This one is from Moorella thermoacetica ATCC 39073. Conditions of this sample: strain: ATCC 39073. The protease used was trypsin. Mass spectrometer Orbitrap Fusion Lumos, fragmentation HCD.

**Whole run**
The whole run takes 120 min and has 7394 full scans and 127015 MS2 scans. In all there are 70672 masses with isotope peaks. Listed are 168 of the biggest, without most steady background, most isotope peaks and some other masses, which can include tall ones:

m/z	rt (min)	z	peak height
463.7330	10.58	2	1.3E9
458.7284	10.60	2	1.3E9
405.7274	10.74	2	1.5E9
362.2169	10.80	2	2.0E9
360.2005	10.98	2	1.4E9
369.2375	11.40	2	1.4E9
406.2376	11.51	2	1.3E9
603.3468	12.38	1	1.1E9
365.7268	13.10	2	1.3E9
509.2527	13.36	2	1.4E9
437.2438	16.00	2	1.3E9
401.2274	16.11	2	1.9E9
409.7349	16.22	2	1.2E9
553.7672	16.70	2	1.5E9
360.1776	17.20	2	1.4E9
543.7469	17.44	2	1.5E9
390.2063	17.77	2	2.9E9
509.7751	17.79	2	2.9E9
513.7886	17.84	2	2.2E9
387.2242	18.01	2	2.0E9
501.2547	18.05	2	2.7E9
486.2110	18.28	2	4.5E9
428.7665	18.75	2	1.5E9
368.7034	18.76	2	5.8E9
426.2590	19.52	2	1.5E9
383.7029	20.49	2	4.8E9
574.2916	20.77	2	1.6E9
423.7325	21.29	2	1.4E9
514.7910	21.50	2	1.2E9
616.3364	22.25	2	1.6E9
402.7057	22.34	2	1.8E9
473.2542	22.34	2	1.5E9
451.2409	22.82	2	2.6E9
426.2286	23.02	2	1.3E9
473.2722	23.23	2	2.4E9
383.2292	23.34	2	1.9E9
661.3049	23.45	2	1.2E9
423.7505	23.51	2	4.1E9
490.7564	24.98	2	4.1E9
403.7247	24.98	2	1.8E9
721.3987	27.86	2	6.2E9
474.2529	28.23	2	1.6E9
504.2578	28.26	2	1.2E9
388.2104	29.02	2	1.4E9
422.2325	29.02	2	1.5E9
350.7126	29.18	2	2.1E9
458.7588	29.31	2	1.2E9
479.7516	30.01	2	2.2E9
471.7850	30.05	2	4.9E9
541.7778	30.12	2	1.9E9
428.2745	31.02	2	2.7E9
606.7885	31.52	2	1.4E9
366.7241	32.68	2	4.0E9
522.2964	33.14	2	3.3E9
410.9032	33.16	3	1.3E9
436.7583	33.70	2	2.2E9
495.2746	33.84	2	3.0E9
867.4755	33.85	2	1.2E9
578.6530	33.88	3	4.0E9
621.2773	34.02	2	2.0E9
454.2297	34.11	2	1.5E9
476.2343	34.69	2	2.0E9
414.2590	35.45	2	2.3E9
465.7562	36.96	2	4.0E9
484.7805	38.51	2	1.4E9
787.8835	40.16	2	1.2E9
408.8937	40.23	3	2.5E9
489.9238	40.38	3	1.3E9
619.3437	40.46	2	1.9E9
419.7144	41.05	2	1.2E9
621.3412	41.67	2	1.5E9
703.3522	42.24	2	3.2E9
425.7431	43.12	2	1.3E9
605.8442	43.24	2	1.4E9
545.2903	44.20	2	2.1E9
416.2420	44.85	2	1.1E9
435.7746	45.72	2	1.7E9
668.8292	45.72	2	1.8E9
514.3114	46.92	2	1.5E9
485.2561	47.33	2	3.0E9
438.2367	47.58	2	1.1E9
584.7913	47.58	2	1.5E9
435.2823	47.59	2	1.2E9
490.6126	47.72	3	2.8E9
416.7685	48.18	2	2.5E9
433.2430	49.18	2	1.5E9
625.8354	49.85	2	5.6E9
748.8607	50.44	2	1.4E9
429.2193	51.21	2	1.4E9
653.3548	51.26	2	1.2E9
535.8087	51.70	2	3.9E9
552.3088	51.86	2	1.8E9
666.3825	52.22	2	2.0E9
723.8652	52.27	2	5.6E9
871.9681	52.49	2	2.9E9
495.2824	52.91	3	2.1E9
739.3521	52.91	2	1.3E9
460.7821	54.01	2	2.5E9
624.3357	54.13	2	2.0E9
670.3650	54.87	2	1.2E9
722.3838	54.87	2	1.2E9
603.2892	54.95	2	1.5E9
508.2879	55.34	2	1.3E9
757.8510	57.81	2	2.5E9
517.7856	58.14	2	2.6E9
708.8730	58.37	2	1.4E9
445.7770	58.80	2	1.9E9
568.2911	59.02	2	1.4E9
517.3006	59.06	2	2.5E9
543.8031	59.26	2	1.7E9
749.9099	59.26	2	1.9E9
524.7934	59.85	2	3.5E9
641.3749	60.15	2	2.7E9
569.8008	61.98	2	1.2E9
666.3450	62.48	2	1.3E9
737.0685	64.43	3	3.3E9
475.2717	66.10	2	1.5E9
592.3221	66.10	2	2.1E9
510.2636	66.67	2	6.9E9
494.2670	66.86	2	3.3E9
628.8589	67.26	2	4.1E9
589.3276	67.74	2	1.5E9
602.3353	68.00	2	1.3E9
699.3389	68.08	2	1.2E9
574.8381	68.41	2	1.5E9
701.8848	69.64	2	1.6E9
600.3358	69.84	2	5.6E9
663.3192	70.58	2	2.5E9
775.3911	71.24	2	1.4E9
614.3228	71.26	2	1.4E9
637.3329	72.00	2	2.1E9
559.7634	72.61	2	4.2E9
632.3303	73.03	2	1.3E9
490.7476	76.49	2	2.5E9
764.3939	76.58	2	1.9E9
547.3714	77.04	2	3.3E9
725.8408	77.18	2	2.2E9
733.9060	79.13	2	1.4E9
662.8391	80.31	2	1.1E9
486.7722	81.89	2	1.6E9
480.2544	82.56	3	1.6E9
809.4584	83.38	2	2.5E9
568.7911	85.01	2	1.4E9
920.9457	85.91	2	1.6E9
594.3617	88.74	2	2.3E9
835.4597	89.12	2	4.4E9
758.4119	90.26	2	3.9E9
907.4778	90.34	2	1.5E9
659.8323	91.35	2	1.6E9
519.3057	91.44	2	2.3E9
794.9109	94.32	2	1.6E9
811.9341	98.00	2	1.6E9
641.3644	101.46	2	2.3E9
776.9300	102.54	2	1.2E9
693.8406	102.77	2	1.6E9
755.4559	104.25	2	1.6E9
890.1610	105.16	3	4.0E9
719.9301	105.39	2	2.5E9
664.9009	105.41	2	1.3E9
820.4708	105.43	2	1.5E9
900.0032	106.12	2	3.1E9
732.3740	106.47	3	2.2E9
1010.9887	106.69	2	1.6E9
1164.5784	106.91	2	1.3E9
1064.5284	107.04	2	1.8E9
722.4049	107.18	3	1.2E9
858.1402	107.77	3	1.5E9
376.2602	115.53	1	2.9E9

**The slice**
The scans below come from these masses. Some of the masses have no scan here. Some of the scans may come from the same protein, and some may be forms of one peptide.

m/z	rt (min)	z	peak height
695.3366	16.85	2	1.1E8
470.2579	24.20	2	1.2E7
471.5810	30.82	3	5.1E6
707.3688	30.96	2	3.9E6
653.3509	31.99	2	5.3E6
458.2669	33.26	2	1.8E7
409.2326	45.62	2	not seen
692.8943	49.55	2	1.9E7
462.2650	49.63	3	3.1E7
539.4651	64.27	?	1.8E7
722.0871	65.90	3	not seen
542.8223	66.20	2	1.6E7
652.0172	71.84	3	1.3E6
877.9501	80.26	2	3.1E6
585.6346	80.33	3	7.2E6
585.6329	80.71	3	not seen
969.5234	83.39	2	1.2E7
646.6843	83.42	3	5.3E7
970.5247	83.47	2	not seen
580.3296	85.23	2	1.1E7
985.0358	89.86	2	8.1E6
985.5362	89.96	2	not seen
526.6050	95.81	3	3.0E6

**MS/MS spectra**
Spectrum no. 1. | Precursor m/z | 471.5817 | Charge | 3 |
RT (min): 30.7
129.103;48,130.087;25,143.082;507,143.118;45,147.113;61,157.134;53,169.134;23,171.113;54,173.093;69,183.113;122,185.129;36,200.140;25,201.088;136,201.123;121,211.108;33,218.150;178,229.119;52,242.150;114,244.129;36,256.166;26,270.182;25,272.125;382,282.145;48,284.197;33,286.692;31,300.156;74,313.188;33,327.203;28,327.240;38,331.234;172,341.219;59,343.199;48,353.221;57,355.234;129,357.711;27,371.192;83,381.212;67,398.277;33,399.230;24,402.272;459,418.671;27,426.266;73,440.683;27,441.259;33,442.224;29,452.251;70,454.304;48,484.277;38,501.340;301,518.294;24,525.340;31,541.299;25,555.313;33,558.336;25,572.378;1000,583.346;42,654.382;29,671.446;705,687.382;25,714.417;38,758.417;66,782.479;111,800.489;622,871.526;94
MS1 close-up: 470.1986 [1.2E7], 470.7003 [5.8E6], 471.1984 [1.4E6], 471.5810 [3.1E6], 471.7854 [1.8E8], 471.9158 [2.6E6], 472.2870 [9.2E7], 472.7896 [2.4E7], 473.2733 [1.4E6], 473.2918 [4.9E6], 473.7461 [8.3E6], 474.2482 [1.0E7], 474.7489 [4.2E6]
Ion assignments: -
Peptide candidates: unassigned
Several fragments fit a peptide of similar m/z: AAEVAVALAK (2+), giving b2 143.082, y1 147.113, y2 218.150, b3 272.125, y3 331.234, b4 371.192, y4 402.272, y5 501.340, b6 541.299, y6 572.378, y7 671.446, y8 800.489, y9 871.526

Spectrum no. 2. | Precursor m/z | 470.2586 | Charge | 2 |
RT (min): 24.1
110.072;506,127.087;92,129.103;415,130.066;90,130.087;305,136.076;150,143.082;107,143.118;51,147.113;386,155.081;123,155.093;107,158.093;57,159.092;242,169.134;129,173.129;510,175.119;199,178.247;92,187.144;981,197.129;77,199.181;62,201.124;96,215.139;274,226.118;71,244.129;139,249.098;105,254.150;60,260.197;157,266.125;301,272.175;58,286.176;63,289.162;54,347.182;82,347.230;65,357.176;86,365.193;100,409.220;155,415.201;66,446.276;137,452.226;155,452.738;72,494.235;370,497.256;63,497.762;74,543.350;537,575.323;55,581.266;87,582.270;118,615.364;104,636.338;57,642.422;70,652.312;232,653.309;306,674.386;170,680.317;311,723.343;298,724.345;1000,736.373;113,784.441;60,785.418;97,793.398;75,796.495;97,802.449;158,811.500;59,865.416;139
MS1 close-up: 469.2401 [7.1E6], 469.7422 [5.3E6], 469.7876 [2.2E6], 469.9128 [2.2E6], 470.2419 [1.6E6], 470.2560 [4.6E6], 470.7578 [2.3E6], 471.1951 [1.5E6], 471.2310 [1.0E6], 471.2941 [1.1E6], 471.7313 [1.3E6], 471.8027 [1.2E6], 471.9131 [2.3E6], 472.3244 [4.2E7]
Ion assignments: [(147.113, "y1 +K"), (260.197, "y2 +L"), (446.276, "y3 +W"), (575.323, "y4 +E"), (674.386, "y5 +V"), (802.449, "y6 +Q"), (266.125, "b2 +HQ"), (365.193, "b3 +V"), (494.235, "b4 +E"), (680.317, "b5 +W"), (793.398, "b6 +L"), (129.103, "y1-H2O"), (130.087, "y1-NH3"), (784.441, "y6-H2O"), (785.418, "y6-NH3"), (249.098, "b2-NH3"), (347.182, "b3-H2O"), (357.176, "internal QVE"), (415.201, "internal VEW"), (110.072, "immonium H"), (159.092, "immonium W")]
Peptide candidates:
1. HQVEWLK - very strong, 99%
From: Ribonuclease H (rnhA, Q2RKU0)
Another precursor seems to contribute: TLAAEYGGR (2+), giving y1 175.119, b2 215.139, b3 286.176, y3 289.162, y4 452.226, y5 581.266, y7 723.343

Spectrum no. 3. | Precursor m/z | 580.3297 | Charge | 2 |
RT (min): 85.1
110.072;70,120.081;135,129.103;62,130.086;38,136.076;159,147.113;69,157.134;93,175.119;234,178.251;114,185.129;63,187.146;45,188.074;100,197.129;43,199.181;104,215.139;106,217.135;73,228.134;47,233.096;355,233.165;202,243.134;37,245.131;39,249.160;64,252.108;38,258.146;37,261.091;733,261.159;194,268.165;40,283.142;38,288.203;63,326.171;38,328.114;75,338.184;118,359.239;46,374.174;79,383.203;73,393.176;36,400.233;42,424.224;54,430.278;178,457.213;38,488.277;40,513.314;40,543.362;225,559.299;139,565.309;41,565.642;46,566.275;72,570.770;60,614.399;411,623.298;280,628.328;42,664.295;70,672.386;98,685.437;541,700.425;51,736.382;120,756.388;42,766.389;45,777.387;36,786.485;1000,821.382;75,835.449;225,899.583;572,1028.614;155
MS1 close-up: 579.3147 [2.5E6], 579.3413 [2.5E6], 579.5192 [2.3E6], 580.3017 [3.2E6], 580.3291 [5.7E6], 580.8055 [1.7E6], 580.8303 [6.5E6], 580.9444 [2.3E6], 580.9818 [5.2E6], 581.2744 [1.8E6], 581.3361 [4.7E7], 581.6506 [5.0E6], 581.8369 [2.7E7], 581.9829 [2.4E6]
Ion assignments: [(175.119, "y1 +R"), (288.203, "y2 +L"), (359.239, "y3 +A"), (430.278, "y4 +A"), (543.362, "y5 +I"), (614.399, "y6 +A"), (685.437, "y7 +A"), (786.485, "y8 +T"), (1028.614, "y10 +EI"), (261.091, "b2 +ME"), (374.174, "b3 +I"), (457.213, "b4-H2O"), (233.096, "a2"), (157.134, "internal AI-CO"), (185.129, "internal AI"), (187.146, "internal IT-CO"), (197.129, "internal IT-H2O"), (215.139, "internal IT"), (243.134, "internal EI")]
Peptide candidates:
1. MEITAAIAALR - very strong, 99%
From: Ribonuclease H (rnhA, Q2RKU0)
Another precursor seems to contribute: LFYLGPM[Oxidation]FR (2+), giving b2 261.159, b3 424.224, y4 566.275, y5 623.298, y6 736.382

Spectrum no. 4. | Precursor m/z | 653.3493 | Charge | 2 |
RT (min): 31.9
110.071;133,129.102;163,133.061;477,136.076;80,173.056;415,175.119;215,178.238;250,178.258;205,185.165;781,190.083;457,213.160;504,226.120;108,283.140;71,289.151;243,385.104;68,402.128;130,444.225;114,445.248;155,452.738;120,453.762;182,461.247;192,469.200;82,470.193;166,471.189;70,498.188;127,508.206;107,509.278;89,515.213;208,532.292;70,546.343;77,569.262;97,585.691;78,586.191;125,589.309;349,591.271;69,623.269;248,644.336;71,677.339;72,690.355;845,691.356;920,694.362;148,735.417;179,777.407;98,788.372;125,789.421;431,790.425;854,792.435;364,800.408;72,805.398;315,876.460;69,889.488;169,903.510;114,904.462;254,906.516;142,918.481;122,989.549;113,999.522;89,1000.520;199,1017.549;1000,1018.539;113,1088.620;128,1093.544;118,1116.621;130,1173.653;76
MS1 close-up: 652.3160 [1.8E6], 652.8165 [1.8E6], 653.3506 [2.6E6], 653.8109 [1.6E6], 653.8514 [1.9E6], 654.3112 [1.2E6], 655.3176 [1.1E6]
Ion assignments: -
Peptide candidates: no peptide assigned
Several fragments fit a peptide of similar m/z: DGDNLVTGAGATGR (2+), giving b2 173.056, y1 175.119, b4 402.128, y5 461.247, b5 515.213, y7 589.309, y8 690.355, y9 789.421

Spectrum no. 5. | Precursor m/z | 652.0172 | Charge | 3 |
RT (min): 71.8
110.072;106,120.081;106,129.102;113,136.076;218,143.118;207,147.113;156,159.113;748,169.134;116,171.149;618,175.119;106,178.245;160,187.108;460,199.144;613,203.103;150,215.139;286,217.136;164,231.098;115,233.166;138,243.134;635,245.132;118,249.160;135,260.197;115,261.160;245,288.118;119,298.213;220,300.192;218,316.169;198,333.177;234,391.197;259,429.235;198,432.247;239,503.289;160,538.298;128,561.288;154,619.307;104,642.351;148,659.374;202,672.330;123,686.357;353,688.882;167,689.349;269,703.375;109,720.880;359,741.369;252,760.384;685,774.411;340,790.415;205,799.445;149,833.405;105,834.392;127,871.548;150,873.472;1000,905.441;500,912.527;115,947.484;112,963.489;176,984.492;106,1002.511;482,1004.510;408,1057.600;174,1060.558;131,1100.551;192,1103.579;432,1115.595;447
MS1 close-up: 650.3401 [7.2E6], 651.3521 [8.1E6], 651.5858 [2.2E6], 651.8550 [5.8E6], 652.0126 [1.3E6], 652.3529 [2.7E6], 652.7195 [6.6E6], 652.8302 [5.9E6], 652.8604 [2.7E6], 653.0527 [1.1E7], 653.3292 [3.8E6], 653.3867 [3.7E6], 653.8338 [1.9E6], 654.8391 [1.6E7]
Ion assignments: [(147.113, "y1 +K"), (720.880, "y14^2"), (231.098, "b2 +TE"), (288.118, "b3 +G"), (703.375, "b14^2"), (129.102, "y1-H2O"), (688.882, "y14-CH4SO^2"), (203.103, "a2"), (110.072, "immonium H")]
Peptide candidates:
1. TEGIIPALESSHAVALAM[Oxidation]K - strong, 90%
From: Tryptophan synthase beta chain (trpB, Q2RIT9)
Another precursor seems to contribute: SVLELAQEVGEK (2+), giving b2 187.108, b3 300.192, y3 333.177, b4 429.235, y4 432.247, y5 561.288, y6 689.349, y7 760.384, y8 873.472, y9 1002.511, y10 1115.595

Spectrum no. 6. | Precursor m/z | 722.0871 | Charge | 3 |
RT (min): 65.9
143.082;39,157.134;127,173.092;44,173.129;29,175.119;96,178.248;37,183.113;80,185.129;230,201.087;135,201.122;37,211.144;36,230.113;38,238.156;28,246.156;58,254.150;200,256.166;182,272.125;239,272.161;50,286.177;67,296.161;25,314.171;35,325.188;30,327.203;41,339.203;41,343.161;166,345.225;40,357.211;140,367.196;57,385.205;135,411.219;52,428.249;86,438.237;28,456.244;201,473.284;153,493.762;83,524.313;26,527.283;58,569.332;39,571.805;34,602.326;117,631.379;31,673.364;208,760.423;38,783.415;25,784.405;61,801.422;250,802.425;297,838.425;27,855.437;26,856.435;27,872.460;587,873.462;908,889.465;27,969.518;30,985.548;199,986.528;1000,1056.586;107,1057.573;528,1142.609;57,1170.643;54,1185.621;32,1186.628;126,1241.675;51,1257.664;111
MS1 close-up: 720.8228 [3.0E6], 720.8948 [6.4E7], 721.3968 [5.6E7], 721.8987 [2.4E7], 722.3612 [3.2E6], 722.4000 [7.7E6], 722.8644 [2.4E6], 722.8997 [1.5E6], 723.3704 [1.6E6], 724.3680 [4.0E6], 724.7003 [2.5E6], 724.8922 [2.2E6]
Ion assignments: -
Peptide candidates: no peptide assigned
Several fragments fit a peptide of similar m/z: LAAEAIAQAEGAVAR (2+), giving y1 175.119, b2 185.129, y2 246.156, b3 256.166, y3 345.225, b4 385.205, b5 456.244, y5 473.284, b6 569.332, y6 602.326, y7 673.364, y8 801.422, y9 872.460, y10 985.548, y11 1056.586, y12 1185.621

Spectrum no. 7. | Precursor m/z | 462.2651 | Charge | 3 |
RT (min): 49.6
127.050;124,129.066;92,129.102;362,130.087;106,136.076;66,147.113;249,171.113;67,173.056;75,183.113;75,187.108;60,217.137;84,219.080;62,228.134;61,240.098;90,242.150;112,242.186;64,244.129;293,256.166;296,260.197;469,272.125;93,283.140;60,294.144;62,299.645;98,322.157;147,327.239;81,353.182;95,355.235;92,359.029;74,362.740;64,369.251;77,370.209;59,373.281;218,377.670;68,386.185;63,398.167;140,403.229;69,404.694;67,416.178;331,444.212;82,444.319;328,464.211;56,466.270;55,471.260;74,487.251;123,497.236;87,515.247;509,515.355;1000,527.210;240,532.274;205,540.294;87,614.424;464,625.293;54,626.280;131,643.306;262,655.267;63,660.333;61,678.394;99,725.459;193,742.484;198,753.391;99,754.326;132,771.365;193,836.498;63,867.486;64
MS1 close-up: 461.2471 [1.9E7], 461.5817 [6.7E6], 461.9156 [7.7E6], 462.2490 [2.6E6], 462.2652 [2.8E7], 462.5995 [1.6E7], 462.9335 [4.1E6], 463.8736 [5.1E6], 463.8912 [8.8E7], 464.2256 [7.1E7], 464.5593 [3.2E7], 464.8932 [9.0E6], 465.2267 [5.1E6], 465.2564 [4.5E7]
Ion assignments: [(147.113, "y1 +K"), (260.197, "y2 +L"), (373.281, "y3 +I"), (444.319, "y4 +A"), (515.355, "y5 +A"), (614.424, "y6 +V"), (742.484, "y7 +Q"), (173.056, "b2 +GD"), (416.178, "b4 +KD"), (515.247, "b5 +V"), (643.306, "b6 +Q"), (322.157, "b6^2"), (771.365, "b7 +Q"), (386.185, "b7^2"), (129.102, "y1-H2O"), (130.087, "y1-NH3"), (242.186, "y2-H2O"), (725.459, "y7-NH3"), (283.140, "b3-H2O"), (398.167, "b4-H2O"), (497.236, "b5-H2O"), (625.293, "b6-H2O"), (626.280, "b6-NH3"), (377.670, "b7-NH3^2"), (487.251, "a5"), (171.113, "internal VA"), (228.134, "internal VQ"), (242.150, "internal VAA"), (244.129, "internal DK"), (256.166, "internal AAI"), (355.235, "internal VAAI"), (369.251, "internal AAIL"), (370.209, "internal QVAA"), (471.260, "internal KDVQ")]
Peptide candidates:
1. GDKDVQQVAAILK - very strong, 99%
From: Tryptophan synthase beta chain (trpB, Q2RIT9)

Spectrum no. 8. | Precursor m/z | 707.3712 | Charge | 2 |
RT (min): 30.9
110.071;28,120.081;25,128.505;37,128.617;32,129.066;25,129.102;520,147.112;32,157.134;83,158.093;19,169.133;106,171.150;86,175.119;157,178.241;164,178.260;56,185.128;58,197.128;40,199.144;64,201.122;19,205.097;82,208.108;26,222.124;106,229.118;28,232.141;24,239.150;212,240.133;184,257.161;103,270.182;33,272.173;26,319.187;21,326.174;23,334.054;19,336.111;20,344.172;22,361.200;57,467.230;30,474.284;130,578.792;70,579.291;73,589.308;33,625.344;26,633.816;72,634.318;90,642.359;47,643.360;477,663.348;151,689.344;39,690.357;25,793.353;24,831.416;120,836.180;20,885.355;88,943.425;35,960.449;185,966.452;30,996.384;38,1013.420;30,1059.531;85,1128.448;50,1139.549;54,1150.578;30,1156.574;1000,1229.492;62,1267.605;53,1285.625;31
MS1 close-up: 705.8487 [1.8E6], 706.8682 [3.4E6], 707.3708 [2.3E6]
Ion assignments: [(175.119, "y1 +R"), (361.200, "y2 +W"), (474.284, "y3 +L"), (589.308, "y4 +D"), (831.416, "y6 +NQ"), (960.449, "y7 +E"), (1059.531, "y8 +V"), (1156.574, "y9 +P"), (578.792, "y9^2"), (257.161, "b2 +KQ"), (158.093, "y1-NH3"), (344.172, "y2-NH3"), (943.425, "y7-NH3"), (1139.549, "y9-NH3"), (1267.605, "y10-NH3"), (633.816, "y10-H2O^2"), (239.150, "b2-H2O"), (240.133, "b2-NH3"), (169.133, "internal PV-CO"), (197.128, "internal PV"), (201.122, "internal VE-CO"), (229.118, "internal VE"), (326.174, "internal PVE"), (579.291, "y9^2 M+1"), (634.318, "y10-H2O^2 M+1")]
Peptide candidates:
1. KQPVENQDLWR isolated at M+1 - very strong, 99%
From: Ribonuclease H (rnhA, Q2RKU0)

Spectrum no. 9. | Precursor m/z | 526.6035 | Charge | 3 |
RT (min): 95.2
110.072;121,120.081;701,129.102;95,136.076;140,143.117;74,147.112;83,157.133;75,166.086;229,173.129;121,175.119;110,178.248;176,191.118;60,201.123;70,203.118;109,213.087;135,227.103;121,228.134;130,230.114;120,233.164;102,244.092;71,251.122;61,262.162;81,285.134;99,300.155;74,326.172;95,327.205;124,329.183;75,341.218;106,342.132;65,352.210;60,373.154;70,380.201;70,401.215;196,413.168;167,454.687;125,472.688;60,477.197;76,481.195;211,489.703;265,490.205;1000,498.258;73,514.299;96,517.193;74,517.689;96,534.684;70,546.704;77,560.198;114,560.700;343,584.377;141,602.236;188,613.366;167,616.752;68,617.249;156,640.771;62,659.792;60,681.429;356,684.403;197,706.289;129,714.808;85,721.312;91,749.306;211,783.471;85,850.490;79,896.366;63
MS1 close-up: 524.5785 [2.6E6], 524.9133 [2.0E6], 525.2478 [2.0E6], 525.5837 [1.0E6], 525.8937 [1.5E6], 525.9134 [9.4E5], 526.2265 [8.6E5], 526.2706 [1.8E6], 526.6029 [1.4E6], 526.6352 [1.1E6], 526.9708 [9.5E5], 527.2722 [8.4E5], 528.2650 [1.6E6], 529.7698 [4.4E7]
Ion assignments: -
Peptide candidates: unknown

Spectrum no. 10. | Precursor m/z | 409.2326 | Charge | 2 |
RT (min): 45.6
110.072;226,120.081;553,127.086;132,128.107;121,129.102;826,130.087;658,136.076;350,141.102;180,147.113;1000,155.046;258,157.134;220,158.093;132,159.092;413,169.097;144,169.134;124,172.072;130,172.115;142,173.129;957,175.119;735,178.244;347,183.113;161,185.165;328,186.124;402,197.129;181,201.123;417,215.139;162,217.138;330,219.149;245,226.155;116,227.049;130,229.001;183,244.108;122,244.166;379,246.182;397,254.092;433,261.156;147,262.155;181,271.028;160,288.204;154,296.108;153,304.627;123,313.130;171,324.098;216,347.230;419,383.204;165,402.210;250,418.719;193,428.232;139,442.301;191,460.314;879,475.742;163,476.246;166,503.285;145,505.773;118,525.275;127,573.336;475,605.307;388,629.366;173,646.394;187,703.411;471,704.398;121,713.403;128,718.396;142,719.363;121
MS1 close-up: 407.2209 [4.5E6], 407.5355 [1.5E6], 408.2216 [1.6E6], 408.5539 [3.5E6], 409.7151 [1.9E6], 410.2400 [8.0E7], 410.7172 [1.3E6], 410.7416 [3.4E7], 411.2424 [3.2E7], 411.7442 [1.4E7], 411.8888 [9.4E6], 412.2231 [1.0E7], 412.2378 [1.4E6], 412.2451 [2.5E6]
Ion assignments: [(147.113, "y1 +K"), (246.182, "y2 +V"), (347.230, "y3 +T"), (460.314, "y4 +L"), (646.394, "y5 +W"), (703.411, "y6 +G"), (172.072, "b2 +NG"), (129.102, "y1-H2O"), (130.087, "y1-NH3"), (442.301, "y4-H2O"), (629.366, "y5-NH3"), (155.046, "b2-NH3"), (159.092, "immonium W")]
Peptide candidates:
1. NGWLTVK - very strong, 99%
From: Ribonuclease H (rnhA, Q2RKU0)

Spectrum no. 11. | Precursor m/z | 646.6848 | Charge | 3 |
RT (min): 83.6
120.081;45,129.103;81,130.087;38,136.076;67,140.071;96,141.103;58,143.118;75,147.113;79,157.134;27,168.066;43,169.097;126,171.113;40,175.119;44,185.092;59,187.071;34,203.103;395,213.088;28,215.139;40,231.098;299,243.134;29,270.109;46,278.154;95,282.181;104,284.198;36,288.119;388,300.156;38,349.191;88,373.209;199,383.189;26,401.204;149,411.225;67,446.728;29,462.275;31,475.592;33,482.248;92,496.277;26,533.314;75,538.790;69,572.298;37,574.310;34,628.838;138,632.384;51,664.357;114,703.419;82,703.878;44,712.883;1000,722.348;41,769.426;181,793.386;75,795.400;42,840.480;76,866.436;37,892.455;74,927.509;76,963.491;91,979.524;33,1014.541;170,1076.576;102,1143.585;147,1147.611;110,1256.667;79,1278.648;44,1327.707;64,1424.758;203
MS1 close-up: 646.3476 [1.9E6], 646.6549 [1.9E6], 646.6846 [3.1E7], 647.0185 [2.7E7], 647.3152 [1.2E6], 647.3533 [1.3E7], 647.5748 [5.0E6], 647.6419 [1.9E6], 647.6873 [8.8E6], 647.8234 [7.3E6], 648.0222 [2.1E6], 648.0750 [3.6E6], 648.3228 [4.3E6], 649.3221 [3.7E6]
Compared with scan 5, the neutral mass is about 16.00 Da lighter. Recurring here: scan 5's b2, b3 and y1. Shifted by that mass, divided by the ion's charge: that scan's y14^2 to 712.883.
Ion assignments: [(147.113, "y1 +K"), (278.154, "y2 +M"), (349.191, "y3 +A"), (462.275, "y4 +L"), (533.314, "y5 +A"), (632.384, "y6 +V"), (703.419, "y7 +A"), (840.480, "y8 +H"), (927.509, "y9 +S"), (1014.541, "y10 +S"), (1143.585, "y11 +E"), (572.298, "y11^2"), (1256.667, "y12 +L"), (628.838, "y12^2"), (1327.707, "y13 +A"), (664.357, "y13^2"), (1424.758, "y14 +P"), (712.883, "y14^2"), (769.426, "y15^2 +I"), (231.098, "b2 +TE"), (288.119, "b3 +G"), (401.204, "b4 +I"), (129.103, "y1-H2O"), (130.087, "y1-NH3"), (703.878, "y14-H2O^2"), (213.088, "b2-H2O"), (270.109, "b3-H2O"), (383.189, "b4-H2O"), (496.277, "b5-H2O"), (203.103, "a2"), (373.209, "a4"), (141.103, "internal PA-CO"), (143.118, "internal GI-CO"), (169.097, "internal PA"), (171.113, "internal GI"), (187.071, "internal EG"), (215.139, "internal LE-CO"), (243.134, "internal LE"), (282.181, "internal IPA"), (284.198, "internal GII"), (300.156, "internal EGI"), (411.225, "internal PALE")]
Peptide candidates:
1. TEGIIPALESSHAVALAMK - very strong, 99%
From: Tryptophan synthase beta chain (trpB, Q2RIT9)

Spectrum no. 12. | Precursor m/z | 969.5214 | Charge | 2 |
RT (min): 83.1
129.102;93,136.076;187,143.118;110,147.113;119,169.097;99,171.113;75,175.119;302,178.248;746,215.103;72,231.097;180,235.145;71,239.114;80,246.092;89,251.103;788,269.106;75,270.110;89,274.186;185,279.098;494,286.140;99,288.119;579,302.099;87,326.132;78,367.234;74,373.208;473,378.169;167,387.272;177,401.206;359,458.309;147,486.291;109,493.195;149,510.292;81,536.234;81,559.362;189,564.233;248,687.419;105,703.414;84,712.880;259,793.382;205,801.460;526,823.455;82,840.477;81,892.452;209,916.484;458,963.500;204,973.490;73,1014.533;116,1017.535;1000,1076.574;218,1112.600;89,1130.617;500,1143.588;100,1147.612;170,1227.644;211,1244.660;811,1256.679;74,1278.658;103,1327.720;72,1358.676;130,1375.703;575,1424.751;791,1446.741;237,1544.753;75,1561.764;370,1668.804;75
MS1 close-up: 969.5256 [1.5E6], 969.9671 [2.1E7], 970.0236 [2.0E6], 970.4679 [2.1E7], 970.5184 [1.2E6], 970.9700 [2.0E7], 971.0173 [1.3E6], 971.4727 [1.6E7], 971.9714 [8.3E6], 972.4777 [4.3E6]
Same neutral mass as scan 11, in a different charge state and at about the same time. Shared peaks include that scan's y7, y8, y10, y11, y12, y13, y14 and y14^2.
Ion assignments: [(147.113, "y1 +K"), (703.414, "y7"), (840.477, "y8 +H"), (1014.533, "y10 +SS"), (1143.588, "y11 +E"), (1256.679, "y12 +L"), (1327.720, "y13 +A"), (1424.751, "y14 +P"), (712.880, "y14^2"), (231.097, "b2 +TE"), (288.119, "b3 +G"), (401.206, "b4 +I"), (129.102, "y1-H2O"), (823.455, "y8-NH3"), (270.110, "b3-H2O"), (373.208, "a4")]
Peptide candidates:
1. TEGIIPALESSHAVALAMK - very strong, 99%
From: Tryptophan synthase beta chain (trpB, Q2RIT9)
Another precursor seems to contribute: DYVDAMNLTDNQTAIVR (2+), giving y1 175.119, y2 274.186, b2 279.098, b3 378.169, y3 387.272, y4 458.309, b4 493.195, b5 564.233, y6 687.419, y7 801.460, y8 916.484, y9 1017.535, y10 1130.617, y11 1244.660, y12 1375.703, y13 1446.741, y14 1561.764

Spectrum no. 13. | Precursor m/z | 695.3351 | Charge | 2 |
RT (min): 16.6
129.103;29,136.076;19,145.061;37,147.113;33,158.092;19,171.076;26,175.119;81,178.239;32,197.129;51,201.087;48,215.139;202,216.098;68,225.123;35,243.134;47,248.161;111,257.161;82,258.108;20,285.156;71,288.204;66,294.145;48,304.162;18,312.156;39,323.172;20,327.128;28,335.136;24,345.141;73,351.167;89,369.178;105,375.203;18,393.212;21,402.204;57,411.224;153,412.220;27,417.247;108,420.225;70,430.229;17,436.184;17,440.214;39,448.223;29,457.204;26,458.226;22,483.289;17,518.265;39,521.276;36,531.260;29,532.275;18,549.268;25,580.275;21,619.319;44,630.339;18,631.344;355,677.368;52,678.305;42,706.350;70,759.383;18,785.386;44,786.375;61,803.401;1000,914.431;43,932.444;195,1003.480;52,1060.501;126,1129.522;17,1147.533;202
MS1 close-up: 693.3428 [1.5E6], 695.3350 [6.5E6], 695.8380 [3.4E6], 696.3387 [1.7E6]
Ion assignments: [(175.119, "y1 +R"), (518.265, "y4 +TNQ"), (619.319, "y5 +T"), (706.350, "y6 +S"), (803.401, "y7 +P"), (402.204, "y7^2"), (932.444, "y8 +E"), (1003.480, "y9 +A"), (1060.501, "y10 +G"), (1147.533, "y11 +S"), (243.134, "b2 +EL"), (458.226, "b5 +SGA"), (158.092, "y1-NH3"), (785.386, "y7-H2O"), (786.375, "y7-NH3"), (914.431, "y8-H2O"), (1129.522, "y11-H2O"), (225.123, "b2-H2O"), (312.156, "b3-H2O"), (369.178, "b4-H2O"), (440.214, "b5-H2O"), (215.139, "a2"), (430.229, "a5"), (145.061, "internal SG"), (201.087, "internal AE"), (216.098, "internal TN"), (258.108, "internal GAE"), (345.141, "internal SGAE")]
Peptide candidates:
1. ELSGAEPSTTNQR - very strong, 99%
From: Ribonuclease H (rnhA, Q2RKU0)

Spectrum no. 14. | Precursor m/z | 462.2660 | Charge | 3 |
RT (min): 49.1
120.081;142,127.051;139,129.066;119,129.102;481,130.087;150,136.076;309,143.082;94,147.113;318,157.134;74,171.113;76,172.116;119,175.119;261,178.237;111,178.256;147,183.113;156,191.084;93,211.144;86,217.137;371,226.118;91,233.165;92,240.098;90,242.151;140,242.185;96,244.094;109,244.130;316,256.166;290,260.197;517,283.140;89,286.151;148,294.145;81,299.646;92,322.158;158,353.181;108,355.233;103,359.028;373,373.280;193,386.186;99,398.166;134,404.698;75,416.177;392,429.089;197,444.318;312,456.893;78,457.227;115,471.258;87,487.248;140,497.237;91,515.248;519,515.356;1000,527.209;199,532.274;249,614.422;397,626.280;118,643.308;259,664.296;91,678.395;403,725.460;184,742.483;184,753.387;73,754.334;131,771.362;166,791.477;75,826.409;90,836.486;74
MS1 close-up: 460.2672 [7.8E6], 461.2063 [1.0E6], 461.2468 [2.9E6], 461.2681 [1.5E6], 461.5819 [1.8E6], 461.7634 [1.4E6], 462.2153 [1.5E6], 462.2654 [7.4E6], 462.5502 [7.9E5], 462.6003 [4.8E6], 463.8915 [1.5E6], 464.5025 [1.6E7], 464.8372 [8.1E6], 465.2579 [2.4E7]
The same precursor as scan 7 and at about the same time. Shared peaks include scan 7's b7^2, y1, y2, y3, y4, y5, y6 and y7.
Ion assignments: [(147.113, "y1 +K"), (260.197, "y2 +L"), (373.280, "y3 +I"), (444.318, "y4 +A"), (515.356, "y5 +A"), (614.422, "y6 +V"), (742.483, "y7 +Q"), (416.177, "b4"), (515.248, "b5 +V"), (643.308, "b6 +Q"), (322.158, "b6^2"), (771.362, "b7 +Q"), (386.186, "b7^2"), (129.102, "y1-H2O"), (130.087, "y1-NH3"), (242.185, "y2-H2O"), (725.460, "y7-NH3"), (283.140, "b3-H2O"), (398.166, "b4-H2O"), (497.237, "b5-H2O"), (626.280, "b6-NH3"), (754.334, "b7-NH3"), (487.248, "a5"), (143.082, "internal AA"), (171.113, "internal VA"), (242.151, "internal VAA"), (244.130, "internal DK"), (256.166, "internal AAI"), (355.233, "internal VAAI"), (471.258, "internal KDVQ")]
Peptide candidates:
1. GDKDVQQVAAILK - very strong, 99%
From: Tryptophan synthase beta chain (trpB, Q2RIT9)

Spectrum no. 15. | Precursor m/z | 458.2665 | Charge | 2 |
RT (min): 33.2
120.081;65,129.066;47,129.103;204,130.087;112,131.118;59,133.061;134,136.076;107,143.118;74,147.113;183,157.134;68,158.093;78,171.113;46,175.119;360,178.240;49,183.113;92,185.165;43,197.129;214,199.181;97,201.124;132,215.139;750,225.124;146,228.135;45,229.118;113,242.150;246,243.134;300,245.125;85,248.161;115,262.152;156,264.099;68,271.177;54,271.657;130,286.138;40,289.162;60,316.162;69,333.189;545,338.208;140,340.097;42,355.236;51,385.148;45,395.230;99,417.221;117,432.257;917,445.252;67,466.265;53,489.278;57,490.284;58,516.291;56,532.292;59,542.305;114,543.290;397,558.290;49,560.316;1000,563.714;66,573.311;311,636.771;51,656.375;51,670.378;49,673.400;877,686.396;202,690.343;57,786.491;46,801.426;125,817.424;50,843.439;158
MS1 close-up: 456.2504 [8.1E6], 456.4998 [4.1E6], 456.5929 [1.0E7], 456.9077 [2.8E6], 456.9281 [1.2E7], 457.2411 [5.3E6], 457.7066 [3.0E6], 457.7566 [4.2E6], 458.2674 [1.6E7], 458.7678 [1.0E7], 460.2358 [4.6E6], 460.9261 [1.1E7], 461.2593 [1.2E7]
Ion assignments: [(175.119, "y1 +R"), (262.152, "y2 +S"), (333.189, "y3 +A"), (432.257, "y4 +V"), (560.316, "y5 +Q"), (673.400, "y6 +L"), (786.491, "y7 +L"), (243.134, "b2 +EL"), (158.093, "y1-NH3"), (245.125, "y2-NH3"), (316.162, "y3-NH3"), (542.305, "y5-H2O"), (543.290, "y5-NH3"), (271.657, "y5-H2O^2"), (656.375, "y6-NH3"), (225.124, "b2-H2O"), (338.208, "b3-H2O"), (466.265, "b4-H2O"), (215.139, "a2"), (143.118, "internal VA-CO"), (171.113, "internal VA"), (228.135, "internal QV"), (242.150, "internal LQ"), (355.236, "internal LLQ")]
Peptide candidates:
1. ELLQVASR - very strong, 99%
From: Ribonuclease H (rnhA, Q2RKU0)
Another precursor seems to contribute: LDLGVQGGR (2+), giving b2 229.118, y3 289.162, y4 417.221, y5 516.291, y6 573.311, y7 686.396, y8 801.426

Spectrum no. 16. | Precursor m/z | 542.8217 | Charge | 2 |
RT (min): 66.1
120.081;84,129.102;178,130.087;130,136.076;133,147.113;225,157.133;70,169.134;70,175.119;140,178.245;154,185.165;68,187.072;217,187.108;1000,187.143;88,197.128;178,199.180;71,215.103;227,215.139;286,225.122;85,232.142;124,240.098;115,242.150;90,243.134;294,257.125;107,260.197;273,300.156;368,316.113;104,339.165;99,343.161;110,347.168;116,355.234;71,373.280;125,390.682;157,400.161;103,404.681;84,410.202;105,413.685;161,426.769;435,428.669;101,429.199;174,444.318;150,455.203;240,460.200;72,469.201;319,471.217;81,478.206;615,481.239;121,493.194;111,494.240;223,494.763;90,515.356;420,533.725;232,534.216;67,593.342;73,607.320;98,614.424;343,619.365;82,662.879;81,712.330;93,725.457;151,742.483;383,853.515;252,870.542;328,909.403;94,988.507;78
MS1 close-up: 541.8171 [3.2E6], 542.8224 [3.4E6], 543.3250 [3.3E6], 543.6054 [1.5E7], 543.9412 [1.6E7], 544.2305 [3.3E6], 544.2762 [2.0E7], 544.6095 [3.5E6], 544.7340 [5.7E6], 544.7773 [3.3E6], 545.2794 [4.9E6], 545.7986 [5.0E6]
Against scan 7, the neutral mass is about 300.14 Da lighter. Shared peaks include scan 7's y1, y2, y3, y4, y5, y6 and y7. Shifted by that mass: that scan's b5 to 215.103 (b2 here), b6 to 343.161 (b3 here), b7 to 471.217 (b4 here).
Ion assignments: [(147.113, "y1 +K"), (260.197, "y2 +L"), (373.280, "y3 +I"), (444.318, "y4 +A"), (515.356, "y5 +A"), (614.424, "y6 +V"), (742.483, "y7 +Q"), (870.542, "y8 +Q"), (215.103, "b2 +DV"), (343.161, "b3 +Q"), (471.217, "b4 +Q"), (129.102, "y1-H2O"), (130.087, "y1-NH3"), (725.457, "y7-NH3"), (853.515, "y8-NH3"), (187.108, "a2"), (242.150, "internal VAA"), (355.234, "internal VAAI")]
Peptide candidates:
1. DVQQVAAILK - very strong, 99%
From: Tryptophan synthase beta chain (trpB, Q2RIT9)
Another precursor seems to contribute: GGHLAGEATDILFDGR (3+), giving y1 175.119, y2 232.142, y3 347.168, y4 494.240, y5 607.320, b10 909.403

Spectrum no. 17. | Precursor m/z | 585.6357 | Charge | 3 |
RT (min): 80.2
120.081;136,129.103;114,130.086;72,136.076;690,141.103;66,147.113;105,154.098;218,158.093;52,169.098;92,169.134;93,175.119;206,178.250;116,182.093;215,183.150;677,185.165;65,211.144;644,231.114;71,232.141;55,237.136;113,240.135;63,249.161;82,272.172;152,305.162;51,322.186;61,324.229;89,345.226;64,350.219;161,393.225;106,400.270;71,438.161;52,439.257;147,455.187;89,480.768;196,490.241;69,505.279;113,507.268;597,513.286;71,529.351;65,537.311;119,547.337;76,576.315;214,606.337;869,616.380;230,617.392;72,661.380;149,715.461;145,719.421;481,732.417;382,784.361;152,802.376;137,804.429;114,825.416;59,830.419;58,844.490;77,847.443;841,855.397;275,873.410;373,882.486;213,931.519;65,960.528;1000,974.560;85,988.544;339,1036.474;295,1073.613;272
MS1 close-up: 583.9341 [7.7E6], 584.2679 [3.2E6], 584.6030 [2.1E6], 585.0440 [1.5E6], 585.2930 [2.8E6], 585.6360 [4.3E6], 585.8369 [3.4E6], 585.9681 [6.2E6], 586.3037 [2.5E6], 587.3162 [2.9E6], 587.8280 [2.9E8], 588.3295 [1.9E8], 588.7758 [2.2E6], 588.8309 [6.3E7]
Ion assignments: [(175.119, "y1 +R"), (322.186, "y2 +F"), (393.225, "y3 +A"), (507.268, "y4 +N"), (606.337, "y5 +V"), (719.421, "y6 +L"), (882.486, "y7 +Y"), (237.136, "b2 +VH"), (350.219, "b3 +L"), (513.286, "b4 +Y"), (802.376, "b7 +SDS"), (873.410, "b8 +A"), (1036.474, "b9 +Y"), (158.093, "y1-NH3"), (305.162, "y2-NH3"), (490.241, "y4-NH3"), (784.361, "b7-H2O"), (855.397, "b8-H2O"), (120.081, "immonium F"), (136.076, "immonium Y")]
Peptide candidates:
1. VHLYSDSAYLVNAFR - very strong, 99%
From: Ribonuclease H (rnhA, Q2RKU0)

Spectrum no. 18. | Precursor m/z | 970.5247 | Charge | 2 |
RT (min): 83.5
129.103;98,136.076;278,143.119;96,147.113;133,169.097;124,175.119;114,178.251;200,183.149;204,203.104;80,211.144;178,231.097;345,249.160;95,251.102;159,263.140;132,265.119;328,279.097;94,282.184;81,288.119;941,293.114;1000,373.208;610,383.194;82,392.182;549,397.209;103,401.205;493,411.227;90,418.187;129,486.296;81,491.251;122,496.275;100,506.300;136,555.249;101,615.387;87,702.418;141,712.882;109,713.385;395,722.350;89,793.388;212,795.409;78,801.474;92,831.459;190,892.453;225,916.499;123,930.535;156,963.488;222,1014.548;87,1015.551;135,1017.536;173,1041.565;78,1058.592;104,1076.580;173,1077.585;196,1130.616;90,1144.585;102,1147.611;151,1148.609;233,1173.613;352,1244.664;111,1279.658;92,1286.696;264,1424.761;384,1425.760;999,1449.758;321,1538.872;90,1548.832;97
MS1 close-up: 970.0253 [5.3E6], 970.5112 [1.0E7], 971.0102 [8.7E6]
Ion assignments: [(147.113, "y1 +K"), (1014.548, "y10"), (1424.761, "y14"), (712.882, "y14^2"), (231.097, "b2 +TE"), (288.119, "b3 +G"), (401.205, "b4 +I"), (129.103, "y1-H2O"), (383.194, "b4-H2O"), (496.275, "b5-H2O"), (203.104, "a2"), (373.208, "a4"), (282.184, "internal IPA"), (411.227, "internal PALE"), (713.385, "y14^2 M+1"), (1015.551, "y10 M+1"), (1425.760, "y14 M+1")]
Peptide candidates:
1. TEGIIPALESSHAVALAMK isolated at M+2 - moderate, 65%
2. something unlisted - very weak, 35%
From: Tryptophan synthase beta chain (trpB, Q2RIT9), if the peptide is right

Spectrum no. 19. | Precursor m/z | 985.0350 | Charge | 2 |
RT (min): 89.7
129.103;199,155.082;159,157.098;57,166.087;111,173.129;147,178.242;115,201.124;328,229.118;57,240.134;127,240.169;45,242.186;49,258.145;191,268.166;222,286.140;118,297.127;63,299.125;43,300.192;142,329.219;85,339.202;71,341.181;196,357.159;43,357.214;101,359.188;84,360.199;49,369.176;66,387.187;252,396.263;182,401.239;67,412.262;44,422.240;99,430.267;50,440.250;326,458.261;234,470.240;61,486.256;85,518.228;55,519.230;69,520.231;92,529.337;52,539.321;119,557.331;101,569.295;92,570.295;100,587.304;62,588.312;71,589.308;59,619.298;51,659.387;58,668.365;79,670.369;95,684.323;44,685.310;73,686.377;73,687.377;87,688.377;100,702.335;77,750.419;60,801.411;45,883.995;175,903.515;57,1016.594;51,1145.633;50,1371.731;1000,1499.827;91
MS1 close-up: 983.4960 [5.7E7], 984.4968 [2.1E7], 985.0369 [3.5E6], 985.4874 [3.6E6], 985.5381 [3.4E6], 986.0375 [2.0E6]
Ion assignments: [(659.387, "y6"), (903.515, "y8 +MI"), (1016.594, "y9 +I"), (1145.633, "y10 +E"), (1371.731, "y12 +PE"), (686.377, "y12^2"), (1499.827, "y13 +K"), (750.419, "y13^2"), (883.995, "y16^2 +PGL"), (357.159, "b4"), (470.240, "b5 +L"), (240.134, "internal LSG-H2O"), (258.145, "internal LSG"), (268.166, "internal PGL"), (339.202, "internal APGL"), (396.263, "internal PGLK")]
Peptide candidates:
1. MAPGLKPEEIMIINLSGR - strong, 90%
From: Tryptophan synthase beta chain (trpB, Q2RIT9)

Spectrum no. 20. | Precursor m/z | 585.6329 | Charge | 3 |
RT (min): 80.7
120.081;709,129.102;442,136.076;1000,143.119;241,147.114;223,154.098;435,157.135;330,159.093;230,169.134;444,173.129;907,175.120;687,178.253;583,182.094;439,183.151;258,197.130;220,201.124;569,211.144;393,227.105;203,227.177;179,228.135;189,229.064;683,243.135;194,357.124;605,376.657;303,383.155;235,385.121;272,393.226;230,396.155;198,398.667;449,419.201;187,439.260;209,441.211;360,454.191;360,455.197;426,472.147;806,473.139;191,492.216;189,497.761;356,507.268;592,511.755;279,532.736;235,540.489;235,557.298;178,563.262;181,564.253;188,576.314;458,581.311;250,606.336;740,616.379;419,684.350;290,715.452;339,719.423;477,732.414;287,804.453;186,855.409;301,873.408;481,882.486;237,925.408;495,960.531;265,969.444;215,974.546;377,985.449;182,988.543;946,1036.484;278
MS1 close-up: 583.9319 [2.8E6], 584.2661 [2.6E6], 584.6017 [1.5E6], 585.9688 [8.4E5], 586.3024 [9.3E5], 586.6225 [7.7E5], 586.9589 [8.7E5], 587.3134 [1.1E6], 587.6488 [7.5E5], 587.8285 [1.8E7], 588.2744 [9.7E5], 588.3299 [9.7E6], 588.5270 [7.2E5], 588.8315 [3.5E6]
Same precursor as scan 17. The peaks in common include that scan's b8, b9, y1, y3, y4, y5, y6 and y7.
Ion assignments: [(175.120, "y1 +R"), (393.226, "y3 +AF"), (507.268, "y4 +N"), (606.336, "y5 +V"), (719.423, "y6 +L"), (882.486, "y7 +Y"), (873.408, "b8"), (1036.484, "b9 +Y"), (855.409, "b8-H2O"), (120.081, "immonium F"), (136.076, "immonium Y")]
Peptide candidates:
1. VHLYSDSAYLVNAFR - strong, 90%
From: Ribonuclease H (rnhA, Q2RKU0)

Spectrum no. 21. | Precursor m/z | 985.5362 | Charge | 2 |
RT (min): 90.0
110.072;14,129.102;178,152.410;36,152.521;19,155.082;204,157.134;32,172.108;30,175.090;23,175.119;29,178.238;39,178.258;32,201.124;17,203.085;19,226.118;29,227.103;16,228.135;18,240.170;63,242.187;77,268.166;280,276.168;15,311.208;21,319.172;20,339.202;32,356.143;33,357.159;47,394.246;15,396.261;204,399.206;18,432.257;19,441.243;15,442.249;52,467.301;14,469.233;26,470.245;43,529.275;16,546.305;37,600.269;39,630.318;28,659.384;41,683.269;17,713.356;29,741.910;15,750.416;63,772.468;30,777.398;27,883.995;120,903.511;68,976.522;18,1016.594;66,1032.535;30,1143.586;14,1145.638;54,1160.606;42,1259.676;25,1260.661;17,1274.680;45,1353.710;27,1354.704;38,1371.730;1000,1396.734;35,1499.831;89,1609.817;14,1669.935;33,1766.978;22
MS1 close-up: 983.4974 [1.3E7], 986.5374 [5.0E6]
Ion assignments: [(175.119, "y1 +R"), (319.172, "y3 +SG"), (432.257, "y4 +L"), (546.305, "y5 +N"), (659.384, "y6 +I"), (772.468, "y7 +I"), (903.511, "y8 +M"), (1016.594, "y9 +I"), (1145.638, "y10 +E"), (1274.680, "y11 +E"), (1371.730, "y12 +P"), (1499.831, "y13 +K"), (750.416, "y13^2"), (1669.935, "y15 +GL"), (1766.978, "y16 +P"), (883.995, "y16^2"), (203.085, "b2 +MA"), (357.159, "b4 +PG"), (470.245, "b5 +L"), (529.275, "y5-NH3"), (1353.710, "y12-H2O"), (1354.704, "y12-NH3"), (741.910, "y13-NH3^2"), (175.090, "a2"), (442.249, "a5"), (976.522, "p-NH3^2"), (155.082, "internal PG"), (201.124, "internal LS"), (226.118, "internal APG"), (227.103, "internal PE"), (228.135, "internal IN"), (242.187, "internal LK"), (268.166, "internal PGL"), (339.202, "internal APGL"), (356.143, "internal PEE"), (396.261, "internal PGLK"), (469.233, "internal PEEI"), (600.269, "internal PEEIM"), (713.356, "internal PEEIMI")]
Peptide candidates:
1. MAPGLKPEEIMIINLSGR isolated at M+1 - very strong, 99%
From: Tryptophan synthase beta chain (trpB, Q2RIT9)

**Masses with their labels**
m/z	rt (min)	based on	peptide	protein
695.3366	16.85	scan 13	ELSGAEPSTTNQR	rnhA
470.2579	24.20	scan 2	HQVEWLK	rnhA
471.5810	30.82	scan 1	unknown	-
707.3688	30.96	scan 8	KQPVENQDLWR isolated at M+1	rnhA
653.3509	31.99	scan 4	unknown	-
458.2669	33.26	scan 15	ELLQVASR	rnhA
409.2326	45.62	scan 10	NGWLTVK	rnhA
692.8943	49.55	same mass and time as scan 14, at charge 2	GDKDVQQVAAILK	trpB
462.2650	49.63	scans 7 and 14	GDKDVQQVAAILK	trpB
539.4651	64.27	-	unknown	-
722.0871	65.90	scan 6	unknown	-
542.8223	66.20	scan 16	DVQQVAAILK	trpB
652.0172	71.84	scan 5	TEGIIPALESSHAVALAM[Oxidation]K	trpB
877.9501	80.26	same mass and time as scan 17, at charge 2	VHLYSDSAYLVNAFR	rnhA
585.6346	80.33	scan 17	VHLYSDSAYLVNAFR	rnhA
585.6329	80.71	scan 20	VHLYSDSAYLVNAFR	rnhA
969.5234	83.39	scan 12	TEGIIPALESSHAVALAMK	trpB
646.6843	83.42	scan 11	TEGIIPALESSHAVALAMK	trpB
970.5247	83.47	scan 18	TEGIIPALESSHAVALAMK isolated at M+2 (uncertain)	trpB, if the peptide is right
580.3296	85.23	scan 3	MEITAAIAALR	rnhA
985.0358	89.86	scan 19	MAPGLKPEEIMIINLSGR	trpB
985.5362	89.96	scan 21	MAPGLKPEEIMIINLSGR isolated at M+1	trpB
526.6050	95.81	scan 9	unknown	-

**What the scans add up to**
- Scans 2, 3, 8, 10, 13, 15, 17 and 20: 7 peptides of Ribonuclease H (rnhA, Q2RKU0). These scans cover residues 33-56, 64-78 and 88-120 of its 152 residues.
- Scans 5, 7, 11, 12, 14, 16, 19 and 21: 4 peptides of Tryptophan synthase beta chain (trpB, Q2RIT9). These scans cover residues 344-393 of its 401 residues. Scan 18 may belong here too.